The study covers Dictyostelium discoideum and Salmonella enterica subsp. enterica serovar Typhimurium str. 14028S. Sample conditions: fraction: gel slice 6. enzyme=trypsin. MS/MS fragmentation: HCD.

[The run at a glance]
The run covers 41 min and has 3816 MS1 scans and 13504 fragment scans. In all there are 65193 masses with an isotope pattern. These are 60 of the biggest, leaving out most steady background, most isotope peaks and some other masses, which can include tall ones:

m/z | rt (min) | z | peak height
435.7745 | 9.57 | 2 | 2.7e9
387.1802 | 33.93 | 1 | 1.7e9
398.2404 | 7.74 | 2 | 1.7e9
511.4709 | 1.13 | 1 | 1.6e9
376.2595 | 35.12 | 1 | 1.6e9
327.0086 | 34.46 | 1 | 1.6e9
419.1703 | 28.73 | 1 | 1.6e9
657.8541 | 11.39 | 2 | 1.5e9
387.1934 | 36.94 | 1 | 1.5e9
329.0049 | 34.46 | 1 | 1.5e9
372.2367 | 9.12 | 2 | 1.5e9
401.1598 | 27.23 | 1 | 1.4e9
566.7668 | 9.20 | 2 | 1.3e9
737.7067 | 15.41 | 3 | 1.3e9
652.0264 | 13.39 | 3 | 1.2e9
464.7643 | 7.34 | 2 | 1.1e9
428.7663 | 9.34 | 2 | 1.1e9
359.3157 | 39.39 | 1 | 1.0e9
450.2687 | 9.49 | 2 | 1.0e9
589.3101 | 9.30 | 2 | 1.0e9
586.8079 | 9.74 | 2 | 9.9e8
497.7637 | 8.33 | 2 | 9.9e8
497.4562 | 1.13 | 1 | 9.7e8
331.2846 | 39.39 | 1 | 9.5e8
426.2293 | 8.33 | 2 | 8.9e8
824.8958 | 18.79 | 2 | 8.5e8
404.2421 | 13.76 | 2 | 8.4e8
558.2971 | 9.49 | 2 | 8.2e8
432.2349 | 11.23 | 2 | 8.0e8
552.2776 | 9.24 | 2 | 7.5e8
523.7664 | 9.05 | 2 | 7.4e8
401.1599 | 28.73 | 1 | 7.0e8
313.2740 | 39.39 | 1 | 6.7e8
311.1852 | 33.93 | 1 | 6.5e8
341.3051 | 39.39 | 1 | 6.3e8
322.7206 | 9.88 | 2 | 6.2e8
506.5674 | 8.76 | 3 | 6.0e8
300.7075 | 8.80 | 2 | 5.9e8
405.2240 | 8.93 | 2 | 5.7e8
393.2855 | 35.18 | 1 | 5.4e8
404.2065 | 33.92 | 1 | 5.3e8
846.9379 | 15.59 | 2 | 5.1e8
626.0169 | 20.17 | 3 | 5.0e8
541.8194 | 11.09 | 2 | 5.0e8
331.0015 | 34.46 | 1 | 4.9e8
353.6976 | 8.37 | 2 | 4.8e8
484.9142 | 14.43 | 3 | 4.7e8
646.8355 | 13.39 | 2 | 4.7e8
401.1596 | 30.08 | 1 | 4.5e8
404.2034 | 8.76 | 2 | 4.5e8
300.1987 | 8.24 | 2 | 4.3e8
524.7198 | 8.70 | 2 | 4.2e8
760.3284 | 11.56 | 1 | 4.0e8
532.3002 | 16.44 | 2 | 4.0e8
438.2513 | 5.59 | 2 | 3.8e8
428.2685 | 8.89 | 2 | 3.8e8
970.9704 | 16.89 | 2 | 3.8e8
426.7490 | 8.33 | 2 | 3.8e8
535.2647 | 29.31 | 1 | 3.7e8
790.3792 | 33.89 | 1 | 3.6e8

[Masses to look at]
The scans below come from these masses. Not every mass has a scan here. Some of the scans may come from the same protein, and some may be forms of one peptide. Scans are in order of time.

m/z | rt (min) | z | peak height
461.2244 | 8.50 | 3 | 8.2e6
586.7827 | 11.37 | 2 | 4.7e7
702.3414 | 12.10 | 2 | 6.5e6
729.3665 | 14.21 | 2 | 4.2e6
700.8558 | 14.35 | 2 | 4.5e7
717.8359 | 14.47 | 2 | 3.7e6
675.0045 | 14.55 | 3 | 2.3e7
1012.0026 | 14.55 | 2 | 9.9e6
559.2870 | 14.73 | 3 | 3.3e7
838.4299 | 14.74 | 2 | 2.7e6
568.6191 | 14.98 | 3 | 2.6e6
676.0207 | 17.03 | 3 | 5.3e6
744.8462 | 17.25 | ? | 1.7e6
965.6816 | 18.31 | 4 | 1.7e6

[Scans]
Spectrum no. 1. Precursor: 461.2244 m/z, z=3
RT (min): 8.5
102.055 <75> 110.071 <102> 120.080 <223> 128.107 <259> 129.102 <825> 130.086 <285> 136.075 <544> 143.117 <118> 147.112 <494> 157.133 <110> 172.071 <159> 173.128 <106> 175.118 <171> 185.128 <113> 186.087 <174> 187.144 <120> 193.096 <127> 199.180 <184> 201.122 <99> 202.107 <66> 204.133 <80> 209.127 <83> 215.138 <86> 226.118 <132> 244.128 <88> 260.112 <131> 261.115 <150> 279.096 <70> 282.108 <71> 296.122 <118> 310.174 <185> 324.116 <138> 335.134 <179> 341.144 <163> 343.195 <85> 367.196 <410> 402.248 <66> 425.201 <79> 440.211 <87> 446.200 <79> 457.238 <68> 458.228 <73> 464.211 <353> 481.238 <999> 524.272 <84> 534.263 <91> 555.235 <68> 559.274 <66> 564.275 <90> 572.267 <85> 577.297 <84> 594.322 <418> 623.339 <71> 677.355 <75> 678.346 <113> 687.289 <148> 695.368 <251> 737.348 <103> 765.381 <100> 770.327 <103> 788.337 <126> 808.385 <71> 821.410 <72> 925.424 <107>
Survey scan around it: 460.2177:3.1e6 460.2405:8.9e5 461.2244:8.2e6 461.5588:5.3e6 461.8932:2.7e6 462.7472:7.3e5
Peak assignments: 129.10: y1-H2O, 130.09: y1-NH3, 136.08: immonium Y, 147.11: y1, 172.07: internal NG, 187.14: internal TL-CO, 215.14: internal TL, 244.13: internal DK, 310.17: y2, 335.13: internal NGY, 341.14: b3-NH3, 343.20: internal DKV, 367.20: y3, 440.21: b4-NH3, 457.24: b4, 464.21: y4-NH3, 481.24: y4, 555.24: b5-NH3, 572.27: b5, 577.30: y5-NH3, 594.32: y5, 677.36: y6-H2O, 678.35: y6-NH3, 687.29: b6, 695.37: y6, 770.33: b7-H2O, 788.34: b7, 925.42: y8
Best hit: NDKVDDTLNGYK [secure, 99%]

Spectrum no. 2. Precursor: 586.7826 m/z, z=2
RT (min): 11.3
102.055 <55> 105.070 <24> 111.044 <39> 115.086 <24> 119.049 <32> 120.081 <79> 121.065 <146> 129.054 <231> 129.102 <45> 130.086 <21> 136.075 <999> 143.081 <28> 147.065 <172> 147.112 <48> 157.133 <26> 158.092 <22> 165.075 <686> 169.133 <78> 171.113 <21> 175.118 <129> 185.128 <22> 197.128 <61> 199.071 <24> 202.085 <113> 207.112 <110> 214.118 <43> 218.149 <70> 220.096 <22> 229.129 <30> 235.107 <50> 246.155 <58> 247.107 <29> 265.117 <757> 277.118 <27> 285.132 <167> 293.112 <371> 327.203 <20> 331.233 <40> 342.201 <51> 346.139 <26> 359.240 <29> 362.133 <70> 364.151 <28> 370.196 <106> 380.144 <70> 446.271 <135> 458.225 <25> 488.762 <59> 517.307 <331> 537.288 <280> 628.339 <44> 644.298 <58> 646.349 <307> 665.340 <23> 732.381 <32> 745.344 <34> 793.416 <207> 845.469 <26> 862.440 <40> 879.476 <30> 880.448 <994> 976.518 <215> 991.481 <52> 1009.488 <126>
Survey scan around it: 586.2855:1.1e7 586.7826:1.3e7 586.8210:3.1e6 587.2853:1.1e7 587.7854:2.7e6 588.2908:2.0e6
Peak assignments: 102.06: immonium E, 120.08: immonium F, 136.08: immonium Y, 157.13: internal IA-CO, 158.09: y1-NH3, 175.12: y1, 185.13: internal IA, 207.11: internal SF-CO, 229.13: y2-NH3, 235.11: internal SF, 246.16: y2, 265.12: a2, 277.12: internal FE, 293.11: b2, 346.14: internal ESF-H2O, 359.24: y3, 362.13: b3-H2O, 364.15: internal ESF, 380.14: b3, 446.27: y4, 517.31: y5, 628.34: y6-H2O, 646.35: y6, 793.42: y7, 862.44: y8-H2O, 880.45: y8, 991.48: y9-H2O, 1009.49: y9
Best hit: YESFEASIAR [secure, 99%]

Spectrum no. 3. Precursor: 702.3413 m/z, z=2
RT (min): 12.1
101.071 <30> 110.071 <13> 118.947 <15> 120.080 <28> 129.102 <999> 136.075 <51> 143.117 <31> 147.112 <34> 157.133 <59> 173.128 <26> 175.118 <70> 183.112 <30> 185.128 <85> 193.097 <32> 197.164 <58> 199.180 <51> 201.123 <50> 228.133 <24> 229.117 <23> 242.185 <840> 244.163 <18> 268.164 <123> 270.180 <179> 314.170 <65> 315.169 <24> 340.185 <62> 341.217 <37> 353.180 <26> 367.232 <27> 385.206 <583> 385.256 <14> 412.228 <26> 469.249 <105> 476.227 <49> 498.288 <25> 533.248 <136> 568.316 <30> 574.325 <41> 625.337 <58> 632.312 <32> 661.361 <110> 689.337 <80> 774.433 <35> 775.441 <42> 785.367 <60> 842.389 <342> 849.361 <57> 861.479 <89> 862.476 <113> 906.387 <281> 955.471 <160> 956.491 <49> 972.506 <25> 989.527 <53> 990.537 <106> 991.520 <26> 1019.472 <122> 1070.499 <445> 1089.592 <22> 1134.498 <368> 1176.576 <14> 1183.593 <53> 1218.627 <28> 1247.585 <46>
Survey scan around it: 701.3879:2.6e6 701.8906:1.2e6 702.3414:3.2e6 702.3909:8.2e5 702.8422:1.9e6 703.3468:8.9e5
Peak assignments: 129.10: a1, 175.12: y1, 201.12: internal ID-CO, 229.12: internal ID, 242.19: a2, 270.18: b2, 385.21: b3, 412.23: y4-CH4SO, 469.25: y5-CH4SO, 476.23: y4, 498.29: b4, 533.25: y5, 568.32: y6-CH4SO, 625.34: y7-CH4SO, 632.31: y6, 689.34: y7, 785.37: y8-CH4SO, 842.39: y9-CH4SO, 849.36: y8, 906.39: y9, 955.47: y10-CH4SO, 1019.47: y10, 1070.50: y11-CH4SO, 1134.50: y11, 1247.59: y12
Best hit: [Carbamidomethyl]-VIDIGC[Carbamidomethyl]GVGGPM[Oxidation]R [probable, 85%]

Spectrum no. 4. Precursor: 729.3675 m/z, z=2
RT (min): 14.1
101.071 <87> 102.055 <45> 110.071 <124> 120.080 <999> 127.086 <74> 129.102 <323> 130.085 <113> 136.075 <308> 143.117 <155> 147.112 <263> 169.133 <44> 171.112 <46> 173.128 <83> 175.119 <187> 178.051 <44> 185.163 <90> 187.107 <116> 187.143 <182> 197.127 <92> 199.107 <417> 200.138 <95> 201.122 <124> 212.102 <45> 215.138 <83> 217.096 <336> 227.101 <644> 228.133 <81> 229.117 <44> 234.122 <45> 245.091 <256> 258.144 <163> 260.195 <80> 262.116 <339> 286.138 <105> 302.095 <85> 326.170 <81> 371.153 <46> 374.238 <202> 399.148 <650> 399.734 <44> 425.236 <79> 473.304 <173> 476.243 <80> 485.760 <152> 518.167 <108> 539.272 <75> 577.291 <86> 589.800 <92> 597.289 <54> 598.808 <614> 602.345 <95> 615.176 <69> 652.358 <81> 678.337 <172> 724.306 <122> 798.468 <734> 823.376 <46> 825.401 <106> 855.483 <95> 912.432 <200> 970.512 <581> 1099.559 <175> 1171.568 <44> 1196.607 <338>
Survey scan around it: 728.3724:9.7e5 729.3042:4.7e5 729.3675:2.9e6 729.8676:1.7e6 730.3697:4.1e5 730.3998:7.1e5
Peak assignments: 102.06: immonium E, 120.08: immonium F, 129.10: y1-H2O, 130.09: y1-NH3, 147.11: y1, 169.13: internal PV-CO, 197.13: internal PV, 199.11: internal PE-CO, 200.14: internal NI-CO, 201.12: internal VE-CO, 212.10: internal NP, 227.10: internal PE, 228.13: internal NI, 229.12: internal VE, 234.12: a2, 245.09: b2-NH3, 260.20: y2, 262.12: b2, 302.10: internal ED[Carbamidomethyl], 326.17: internal PVE, 374.24: y3, 399.15: internal PED[Carbamidomethyl], 399.73: y7^2+, 425.24: internal PVEV, 473.30: y4, 485.76: y8^2+, 589.80: y10-H2O^2+, 598.81: y10^2+, 602.35: y5, 652.36: internal PVEVNI, 724.31: internal PED[Carbamidomethyl]PVE, 798.47: y7, 970.51: y8, 1099.56: y9, 1196.61: y10
Best hit: FNPED[Carbamidomethyl]PVEVNIK [probable, 90%]

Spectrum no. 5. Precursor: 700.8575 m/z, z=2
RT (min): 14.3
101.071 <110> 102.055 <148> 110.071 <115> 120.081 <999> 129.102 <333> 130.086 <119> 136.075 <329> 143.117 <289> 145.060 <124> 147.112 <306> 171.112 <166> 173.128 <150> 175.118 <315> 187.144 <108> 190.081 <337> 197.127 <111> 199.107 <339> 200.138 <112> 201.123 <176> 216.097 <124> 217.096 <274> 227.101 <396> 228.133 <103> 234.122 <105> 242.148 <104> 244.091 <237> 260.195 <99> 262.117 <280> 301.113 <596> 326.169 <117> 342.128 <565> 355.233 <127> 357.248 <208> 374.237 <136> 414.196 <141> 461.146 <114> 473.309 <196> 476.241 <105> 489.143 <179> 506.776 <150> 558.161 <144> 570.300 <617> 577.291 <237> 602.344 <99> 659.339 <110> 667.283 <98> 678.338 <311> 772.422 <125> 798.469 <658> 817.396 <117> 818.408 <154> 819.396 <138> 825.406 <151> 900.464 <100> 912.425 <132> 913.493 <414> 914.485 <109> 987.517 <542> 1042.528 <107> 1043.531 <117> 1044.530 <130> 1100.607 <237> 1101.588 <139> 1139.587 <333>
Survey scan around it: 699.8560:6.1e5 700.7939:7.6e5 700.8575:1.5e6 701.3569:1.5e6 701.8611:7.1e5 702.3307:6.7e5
Against scan 4, this peptide measures about 57.02 Da lighter. The peaks in common include scan 4's b2, y1, y2, y3, y4, y5 and y7. Shifted by that mass, divided by the ion's charge: that scan's y8 to 913.49, y9 to 1042.53, y10 to 1139.59, y10^2+ to 570.30.
Peak assignments: 102.06: immonium E, 120.08: immonium F, 129.10: y1-H2O, 130.09: y1-NH3, 147.11: y1, 234.12: a2, 260.20: y2, 262.12: b2, 326.17: internal PVE, 342.13: internal PED, 374.24: y3, 473.31: y4, 570.30: y10^2+, 602.34: y5, 798.47: y7, 913.49: y8, 1042.53: y9, 1043.53: y9 isotope, 1044.53: y9 2nd isotope, 1139.59: y10
Best hit: FNPEDPVEVNIK [secure, 99%]

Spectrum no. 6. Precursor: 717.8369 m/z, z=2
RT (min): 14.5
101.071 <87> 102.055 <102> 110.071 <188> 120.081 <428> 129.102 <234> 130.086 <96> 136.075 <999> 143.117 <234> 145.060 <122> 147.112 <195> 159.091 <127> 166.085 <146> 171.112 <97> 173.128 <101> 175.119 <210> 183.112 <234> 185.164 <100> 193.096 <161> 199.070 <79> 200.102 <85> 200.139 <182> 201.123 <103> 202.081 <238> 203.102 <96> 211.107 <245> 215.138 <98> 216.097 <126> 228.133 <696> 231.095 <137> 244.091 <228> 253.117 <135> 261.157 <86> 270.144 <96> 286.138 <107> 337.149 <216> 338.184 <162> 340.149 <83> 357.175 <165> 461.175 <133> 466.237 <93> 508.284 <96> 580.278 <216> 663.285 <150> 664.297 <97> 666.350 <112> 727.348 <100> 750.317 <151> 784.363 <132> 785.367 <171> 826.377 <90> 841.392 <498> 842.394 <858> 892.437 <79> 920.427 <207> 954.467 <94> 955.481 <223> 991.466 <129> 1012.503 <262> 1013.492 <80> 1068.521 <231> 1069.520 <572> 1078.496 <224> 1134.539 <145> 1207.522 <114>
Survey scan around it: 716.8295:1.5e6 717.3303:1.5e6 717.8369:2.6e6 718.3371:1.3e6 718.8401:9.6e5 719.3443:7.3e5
Peak assignments: 102.06: immonium E, 110.07: immonium H, 120.08: immonium F, 166.09: y1, 200.14: a2, 211.11: b2-NH3, 216.10: internal SAG, 228.13: b2, 253.12: y2, 340.15: b3-NH3, 357.18: b3, 663.29: y5, 750.32: y6, 920.43: y8, 991.47: y9, 1078.50: y10, 1207.52: y11
Best hit: LNESAGLSHLC[Carbamidomethyl]SF [secure, 99%]

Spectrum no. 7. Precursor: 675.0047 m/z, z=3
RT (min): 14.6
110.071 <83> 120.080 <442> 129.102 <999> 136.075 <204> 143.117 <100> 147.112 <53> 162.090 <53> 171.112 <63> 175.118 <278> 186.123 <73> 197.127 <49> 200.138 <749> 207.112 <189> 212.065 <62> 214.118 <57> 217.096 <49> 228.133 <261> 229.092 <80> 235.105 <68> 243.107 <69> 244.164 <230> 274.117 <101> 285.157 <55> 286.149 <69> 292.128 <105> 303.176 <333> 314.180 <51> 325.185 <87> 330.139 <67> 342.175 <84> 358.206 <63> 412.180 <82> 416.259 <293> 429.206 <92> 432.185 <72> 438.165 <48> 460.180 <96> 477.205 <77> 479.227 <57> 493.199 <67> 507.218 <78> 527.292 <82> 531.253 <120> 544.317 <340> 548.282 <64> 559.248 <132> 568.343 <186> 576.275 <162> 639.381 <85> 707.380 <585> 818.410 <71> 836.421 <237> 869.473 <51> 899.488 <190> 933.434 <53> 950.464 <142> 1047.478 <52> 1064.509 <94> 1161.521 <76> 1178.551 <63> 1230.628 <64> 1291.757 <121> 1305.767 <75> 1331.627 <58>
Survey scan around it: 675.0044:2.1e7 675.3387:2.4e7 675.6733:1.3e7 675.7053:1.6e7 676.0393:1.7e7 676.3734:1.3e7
Peak assignments: 120.08: immonium F, 136.08: immonium Y, 143.12: internal GL-CO, 171.11: internal GL, 175.12: y1, 186.12: internal NV-CO, 200.14: internal LN-CO, 207.11: a2, 214.12: internal NV, 217.10: b2-H2O, 228.13: internal LN, 229.09: internal NN, 235.11: b2, 243.11: internal GAN, 274.12: b3-H2O, 285.16: internal ANV, 286.15: y2-NH3, 292.13: b3, 303.18: y2, 330.14: internal SGAN, 342.18: internal LNN, 416.26: y3, 460.18: b5-NH3, 477.21: b5, 527.29: y4-NH3, 544.32: y4, 548.28: a6, 559.25: b6-NH3, 576.28: b6, 707.38: y5, 818.41: y6-H2O, 836.42: y6, 933.43: y7-NH3, 950.46: y7, 1047.48: y8-NH3, 1064.51: y8, 1161.52: y9-NH3, 1178.55: y9, 1331.63: y11-NH3
Best hit: FSGANVVGLNNNEYQIQR [secure, 99%]

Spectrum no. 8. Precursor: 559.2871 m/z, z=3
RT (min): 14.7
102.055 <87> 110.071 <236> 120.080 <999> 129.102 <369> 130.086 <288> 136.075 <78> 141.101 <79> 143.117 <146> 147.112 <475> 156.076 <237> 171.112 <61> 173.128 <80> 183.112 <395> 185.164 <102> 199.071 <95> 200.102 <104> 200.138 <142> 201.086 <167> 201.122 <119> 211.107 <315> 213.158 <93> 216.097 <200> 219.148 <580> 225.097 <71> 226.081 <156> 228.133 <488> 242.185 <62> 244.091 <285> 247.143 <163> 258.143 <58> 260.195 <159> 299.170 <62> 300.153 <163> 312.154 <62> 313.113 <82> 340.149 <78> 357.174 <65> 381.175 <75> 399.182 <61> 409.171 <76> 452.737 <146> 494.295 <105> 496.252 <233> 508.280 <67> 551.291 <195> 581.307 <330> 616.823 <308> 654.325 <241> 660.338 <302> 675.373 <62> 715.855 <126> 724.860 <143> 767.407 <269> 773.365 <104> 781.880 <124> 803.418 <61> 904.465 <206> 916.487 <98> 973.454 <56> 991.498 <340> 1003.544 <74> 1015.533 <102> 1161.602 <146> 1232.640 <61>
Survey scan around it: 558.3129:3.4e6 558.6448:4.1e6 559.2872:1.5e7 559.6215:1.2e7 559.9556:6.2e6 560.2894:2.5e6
Relative to scan 6, the neutral mass is about 241.18 Da heavier. Shared peaks include scan 6's b2 and b3. Moved by the same mass: that scan's y2 to 494.30 (y4 here), y5 to 904.47 (y7 here), y6 to 991.50 (y8 here), y8 to 1161.60 (y10 here), y9 to 1232.64 (y11 here).
Peak assignments: 102.06: immonium E, 110.07: immonium H, 120.08: immonium F, 129.10: y1-H2O, 130.09: y1-NH3, 143.12: internal GL-CO, 147.11: y1, 171.11: internal GL, 173.13: internal LS-CO, 183.11: internal LS-H2O, 200.14: a2, 201.12: internal LS, 211.11: b2-NH3, 216.10: internal SAG, 225.10: internal SH, 226.08: internal NE-H2O, 228.13: b2, 242.19: y2-H2O, 244.09: internal NE, 258.14: internal GLS, 260.20: y2, 340.15: b3-NH3, 357.17: b3, 452.74: y7^2+, 494.30: y4, 496.25: y8^2+, 581.31: y10^2+, 616.82: y11^2+, 654.33: y5, 660.34: y12^2+, 715.86: y13-H2O^2+, 724.86: y13^2+, 767.41: y6, 773.37: y14-NH3^2+, 781.88: y14^2+, 904.47: y7, 991.50: y8, 1161.60: y10, 1232.64: y11
Best hit: LNESAGLSHLC[Carbamidomethyl]SFIK [secure, 99%]

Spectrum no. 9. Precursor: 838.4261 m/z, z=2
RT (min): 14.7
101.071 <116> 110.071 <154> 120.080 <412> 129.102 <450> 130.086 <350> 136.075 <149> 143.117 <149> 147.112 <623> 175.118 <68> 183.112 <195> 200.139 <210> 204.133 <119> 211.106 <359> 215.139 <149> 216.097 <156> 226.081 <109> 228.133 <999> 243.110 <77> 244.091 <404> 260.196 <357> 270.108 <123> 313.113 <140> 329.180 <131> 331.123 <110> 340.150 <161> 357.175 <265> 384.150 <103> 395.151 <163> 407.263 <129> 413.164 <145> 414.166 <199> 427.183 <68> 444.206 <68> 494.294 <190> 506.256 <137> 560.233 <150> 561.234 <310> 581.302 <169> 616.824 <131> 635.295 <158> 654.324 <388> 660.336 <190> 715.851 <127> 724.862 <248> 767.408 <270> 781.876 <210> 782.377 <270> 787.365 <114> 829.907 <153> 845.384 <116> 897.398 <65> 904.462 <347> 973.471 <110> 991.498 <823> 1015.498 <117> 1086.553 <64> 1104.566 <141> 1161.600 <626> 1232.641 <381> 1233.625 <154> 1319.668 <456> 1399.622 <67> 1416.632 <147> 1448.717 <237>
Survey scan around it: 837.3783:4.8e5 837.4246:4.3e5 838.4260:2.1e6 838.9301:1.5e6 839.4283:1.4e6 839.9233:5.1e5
Same neutral mass as scan 8, in a different charge state and at about the same time. Recurring here: that scan's y8, y10, y10^2+, y11, y11^2+, y12^2+, y13^2+ and y14^2+.
Peak assignments: 110.07: immonium H, 120.08: immonium F, 129.10: y1-H2O, 130.09: y1-NH3, 147.11: y1, 200.14: a2, 211.11: b2-NH3, 216.10: internal SAG, 226.08: internal NE-H2O, 228.13: b2, 244.09: internal NE, 260.20: y2, 313.11: internal NES-H2O, 329.18: a3, 331.12: internal NES, 340.15: b3-NH3, 357.18: b3, 407.26: y3, 427.18: b4-NH3, 444.21: b4, 494.29: y4, 581.30: y10^2+, 616.82: y11^2+, 635.30: b12^2+, 654.32: y5, 660.34: y12^2+, 715.85: y13-H2O^2+, 724.86: y13^2+, 767.41: y6, 781.88: y14^2+, 782.38: y14^2+ isotope, 829.91: prec-NH3^2+, 904.46: y7, 991.50: y8, 1161.60: y10, 1232.64: y11, 1319.67: y12, 1399.62: b13-NH3, 1448.72: y13
Best hit: LNESAGLSHLC[Carbamidomethyl]SFIK [secure, 99%]

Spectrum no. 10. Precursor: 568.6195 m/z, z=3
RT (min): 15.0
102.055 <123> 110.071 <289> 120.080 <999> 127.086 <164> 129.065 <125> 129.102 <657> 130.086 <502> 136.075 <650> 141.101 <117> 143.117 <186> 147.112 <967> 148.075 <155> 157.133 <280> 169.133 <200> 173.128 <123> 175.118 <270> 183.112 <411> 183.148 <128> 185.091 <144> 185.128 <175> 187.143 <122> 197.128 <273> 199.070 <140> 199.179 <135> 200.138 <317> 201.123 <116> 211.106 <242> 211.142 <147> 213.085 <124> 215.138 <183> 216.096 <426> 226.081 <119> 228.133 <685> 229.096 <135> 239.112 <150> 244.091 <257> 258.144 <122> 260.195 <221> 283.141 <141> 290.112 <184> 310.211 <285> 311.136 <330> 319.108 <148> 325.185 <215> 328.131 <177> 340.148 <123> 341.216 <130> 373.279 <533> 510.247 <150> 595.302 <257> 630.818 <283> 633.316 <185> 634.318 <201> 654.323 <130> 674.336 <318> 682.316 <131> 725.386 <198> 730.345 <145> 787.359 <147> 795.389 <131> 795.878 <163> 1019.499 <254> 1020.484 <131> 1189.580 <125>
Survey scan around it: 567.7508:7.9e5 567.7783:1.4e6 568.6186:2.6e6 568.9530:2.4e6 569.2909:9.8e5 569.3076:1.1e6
Against scan 8, the neutral mass is about 28.00 Da heavier. Recurring here: scan 8's b2, y1 and y2. Moved by the same mass, divided by the ion's charge: scan 8's y5 to 682.32, y8 to 1019.50, y8^2+ to 510.25, y10 to 1189.58, y10^2+ to 595.30.
Peak assignments: 102.06: immonium E, 110.07: immonium H, 120.08: immonium F, 129.07: internal AG, 129.10: y1-H2O, 130.09: y1-NH3, 147.11: y1, 173.13: internal LS-CO, 183.11: internal LS-H2O, 200.14: a2, 201.12: internal LS, 211.11: b2-NH3, 216.10: internal SAG, 226.08: internal NE-H2O, 228.13: b2, 244.09: internal NE, 258.14: internal GLS, 260.20: y2, 340.15: b3-NH3, 510.25: y8^2+, 595.30: y10^2+, 630.82: y11^2+, 674.34: y12^2+, 682.32: y5, 730.35: y13-NH3^2+, 787.36: y14-NH3^2+, 795.88: y14^2+, 1019.50: y8, 1189.58: y10
Best hit: LNESAGLSHLC[Carbamidomethyl]S[Formyl]FIK [favoured, 75%]; alternatively LNESAGLS[Formyl]HLC[Carbamidomethyl]SFIK [outside chance, 10%]

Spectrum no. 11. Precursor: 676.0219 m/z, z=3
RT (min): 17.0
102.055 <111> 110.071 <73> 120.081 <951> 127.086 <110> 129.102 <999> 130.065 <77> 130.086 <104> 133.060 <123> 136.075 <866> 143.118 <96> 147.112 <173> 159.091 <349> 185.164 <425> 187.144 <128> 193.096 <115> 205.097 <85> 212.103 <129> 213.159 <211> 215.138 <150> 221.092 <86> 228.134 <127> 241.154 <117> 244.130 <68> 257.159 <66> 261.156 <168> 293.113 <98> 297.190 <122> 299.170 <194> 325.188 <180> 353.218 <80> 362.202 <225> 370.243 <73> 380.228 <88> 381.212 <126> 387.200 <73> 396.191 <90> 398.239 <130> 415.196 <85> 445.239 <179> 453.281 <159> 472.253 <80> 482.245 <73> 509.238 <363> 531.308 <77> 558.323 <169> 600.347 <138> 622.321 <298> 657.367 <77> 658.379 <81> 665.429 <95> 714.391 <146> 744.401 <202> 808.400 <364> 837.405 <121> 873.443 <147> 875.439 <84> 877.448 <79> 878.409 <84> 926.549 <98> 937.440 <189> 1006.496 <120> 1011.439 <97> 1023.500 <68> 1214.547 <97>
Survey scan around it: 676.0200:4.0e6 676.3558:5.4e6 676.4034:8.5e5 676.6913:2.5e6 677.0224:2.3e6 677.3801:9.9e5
Peak assignments: 102.06: immonium E, 120.08: immonium F, 129.10: y1-H2O, 130.09: y1-NH3, 136.08: immonium Y, 147.11: y1, 159.09: immonium W, 185.16: a2, 193.10: internal GY-CO, 205.10: internal FG, 212.10: internal PGG, 213.16: b2, 221.09: internal GY, 228.13: internal GGL, 244.13: y2-NH3, 261.16: y2, 293.11: internal YE, 325.19: internal PGGL, 362.20: y3, 396.19: y6-NH3^2+, 398.24: b8-NH3^2+, 445.24: y4-CH4SO, 472.25: internal PGGLF, 509.24: y4, 558.32: y5-CH4SO, 622.32: y5, 665.43: b7, 744.40: y6-CH4SO, 808.40: y6, 873.44: y7-CH4SO, 926.55: b10, 937.44: y7, 1214.55: y10
Best hit: IVKPGGLFGGYEWIM[Oxidation]TNK [secure, 99%]

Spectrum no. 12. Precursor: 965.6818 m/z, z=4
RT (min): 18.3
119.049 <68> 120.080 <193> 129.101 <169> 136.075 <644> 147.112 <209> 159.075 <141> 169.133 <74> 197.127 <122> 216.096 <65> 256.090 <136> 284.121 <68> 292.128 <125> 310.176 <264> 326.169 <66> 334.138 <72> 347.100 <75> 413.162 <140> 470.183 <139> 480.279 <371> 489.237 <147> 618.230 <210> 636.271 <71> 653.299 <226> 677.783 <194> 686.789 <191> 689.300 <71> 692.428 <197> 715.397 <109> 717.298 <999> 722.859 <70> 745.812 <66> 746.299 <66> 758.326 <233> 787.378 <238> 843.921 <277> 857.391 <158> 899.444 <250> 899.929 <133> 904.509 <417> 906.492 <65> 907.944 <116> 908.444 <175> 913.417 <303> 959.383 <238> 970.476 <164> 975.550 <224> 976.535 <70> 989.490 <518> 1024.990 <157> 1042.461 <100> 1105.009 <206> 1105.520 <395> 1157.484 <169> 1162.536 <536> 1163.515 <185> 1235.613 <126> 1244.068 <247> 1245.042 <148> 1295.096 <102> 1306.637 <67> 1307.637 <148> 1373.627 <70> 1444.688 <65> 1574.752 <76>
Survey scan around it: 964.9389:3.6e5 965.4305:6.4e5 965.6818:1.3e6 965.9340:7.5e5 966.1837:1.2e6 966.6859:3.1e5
Peak assignments: 120.08: immonium F, 129.10: y1-H2O, 136.08: immonium Y, 147.11: y1, 159.08: a2, 169.13: internal VP-CO, 197.13: internal VP, 216.10: internal NT, 284.12: internal APD, 292.13: internal YQ, 310.18: y2, 326.17: internal PVE, 334.14: b3, 347.10: internal DC[Carbamidomethyl]A, 480.28: y4, 618.23: b5, 636.27: b11^2+, 653.30: b6-CH4SO, 677.78: b12-H2O^2+, 686.79: b12^2+, 689.30: a6, 692.43: y6, 717.30: b6, 722.86: y13^2+, 787.38: y14^2+, 843.92: y15^2+, 899.44: y16-NH3^2+, 904.51: y8, 907.94: y16^2+, 908.44: y16^2+ isotope, 913.42: b8, 975.55: y9, 989.49: y17^2+, 1024.99: y18^2+, 1042.46: b9, 1105.01: y19^2+, 1157.48: b10, 1162.54: y20^2+, 1244.07: y21^2+, 1444.69: y13
Best hit: ADFM[Oxidation]HVPVEDNTYDC[Carbamidomethyl]AYQIEATC[Carbamidomethyl]HAPDLVGLYK picked at isotope +1 [secure, 99%]

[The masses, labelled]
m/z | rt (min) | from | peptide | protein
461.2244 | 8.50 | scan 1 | NDKVDDTLNGYK | smt1
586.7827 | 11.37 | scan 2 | YESFEASIAR | smt1
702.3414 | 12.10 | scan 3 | [Carbamidomethyl]-VIDIGC[Carbamidomethyl]GVGGPM[Oxidation]R | smt1
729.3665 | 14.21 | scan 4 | FNPED[Carbamidomethyl]PVEVNIK | smt1
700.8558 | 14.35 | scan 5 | FNPEDPVEVNIK | smt1
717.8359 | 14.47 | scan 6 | LNESAGLSHLC[Carbamidomethyl]SF | smt1
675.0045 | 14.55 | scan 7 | FSGANVVGLNNNEYQIQR | smt1
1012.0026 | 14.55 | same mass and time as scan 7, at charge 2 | FSGANVVGLNNNEYQIQR | smt1
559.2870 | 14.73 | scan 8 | LNESAGLSHLC[Carbamidomethyl]SFIK | smt1
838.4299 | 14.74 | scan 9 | LNESAGLSHLC[Carbamidomethyl]SFIK | smt1
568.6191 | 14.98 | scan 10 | LNESAGLSHLC[Carbamidomethyl]S[Formyl]FIK (site uncertain) | smt1
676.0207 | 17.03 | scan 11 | IVKPGGLFGGYEWIM[Oxidation]TNK | smt1
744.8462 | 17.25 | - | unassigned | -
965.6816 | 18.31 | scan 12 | ADFM[Oxidation]HVPVEDNTYDC[Carbamidomethyl]AYQIEATC[Carbamidomethyl]HAPDLVGLYK picked at isotope +1 | smt1

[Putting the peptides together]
- Scans 1, 2, 3, 4, 5, 6, 7, 8, 9, 10, 11 and 12: 9 peptides of Probable cycloartenol-C-24-methyltransferase 1 (smt1, Q54I98). These scans cover residues 29-40, 89-98, 115-127, 132-149, 153-200 and 205-234 of its 354 residues.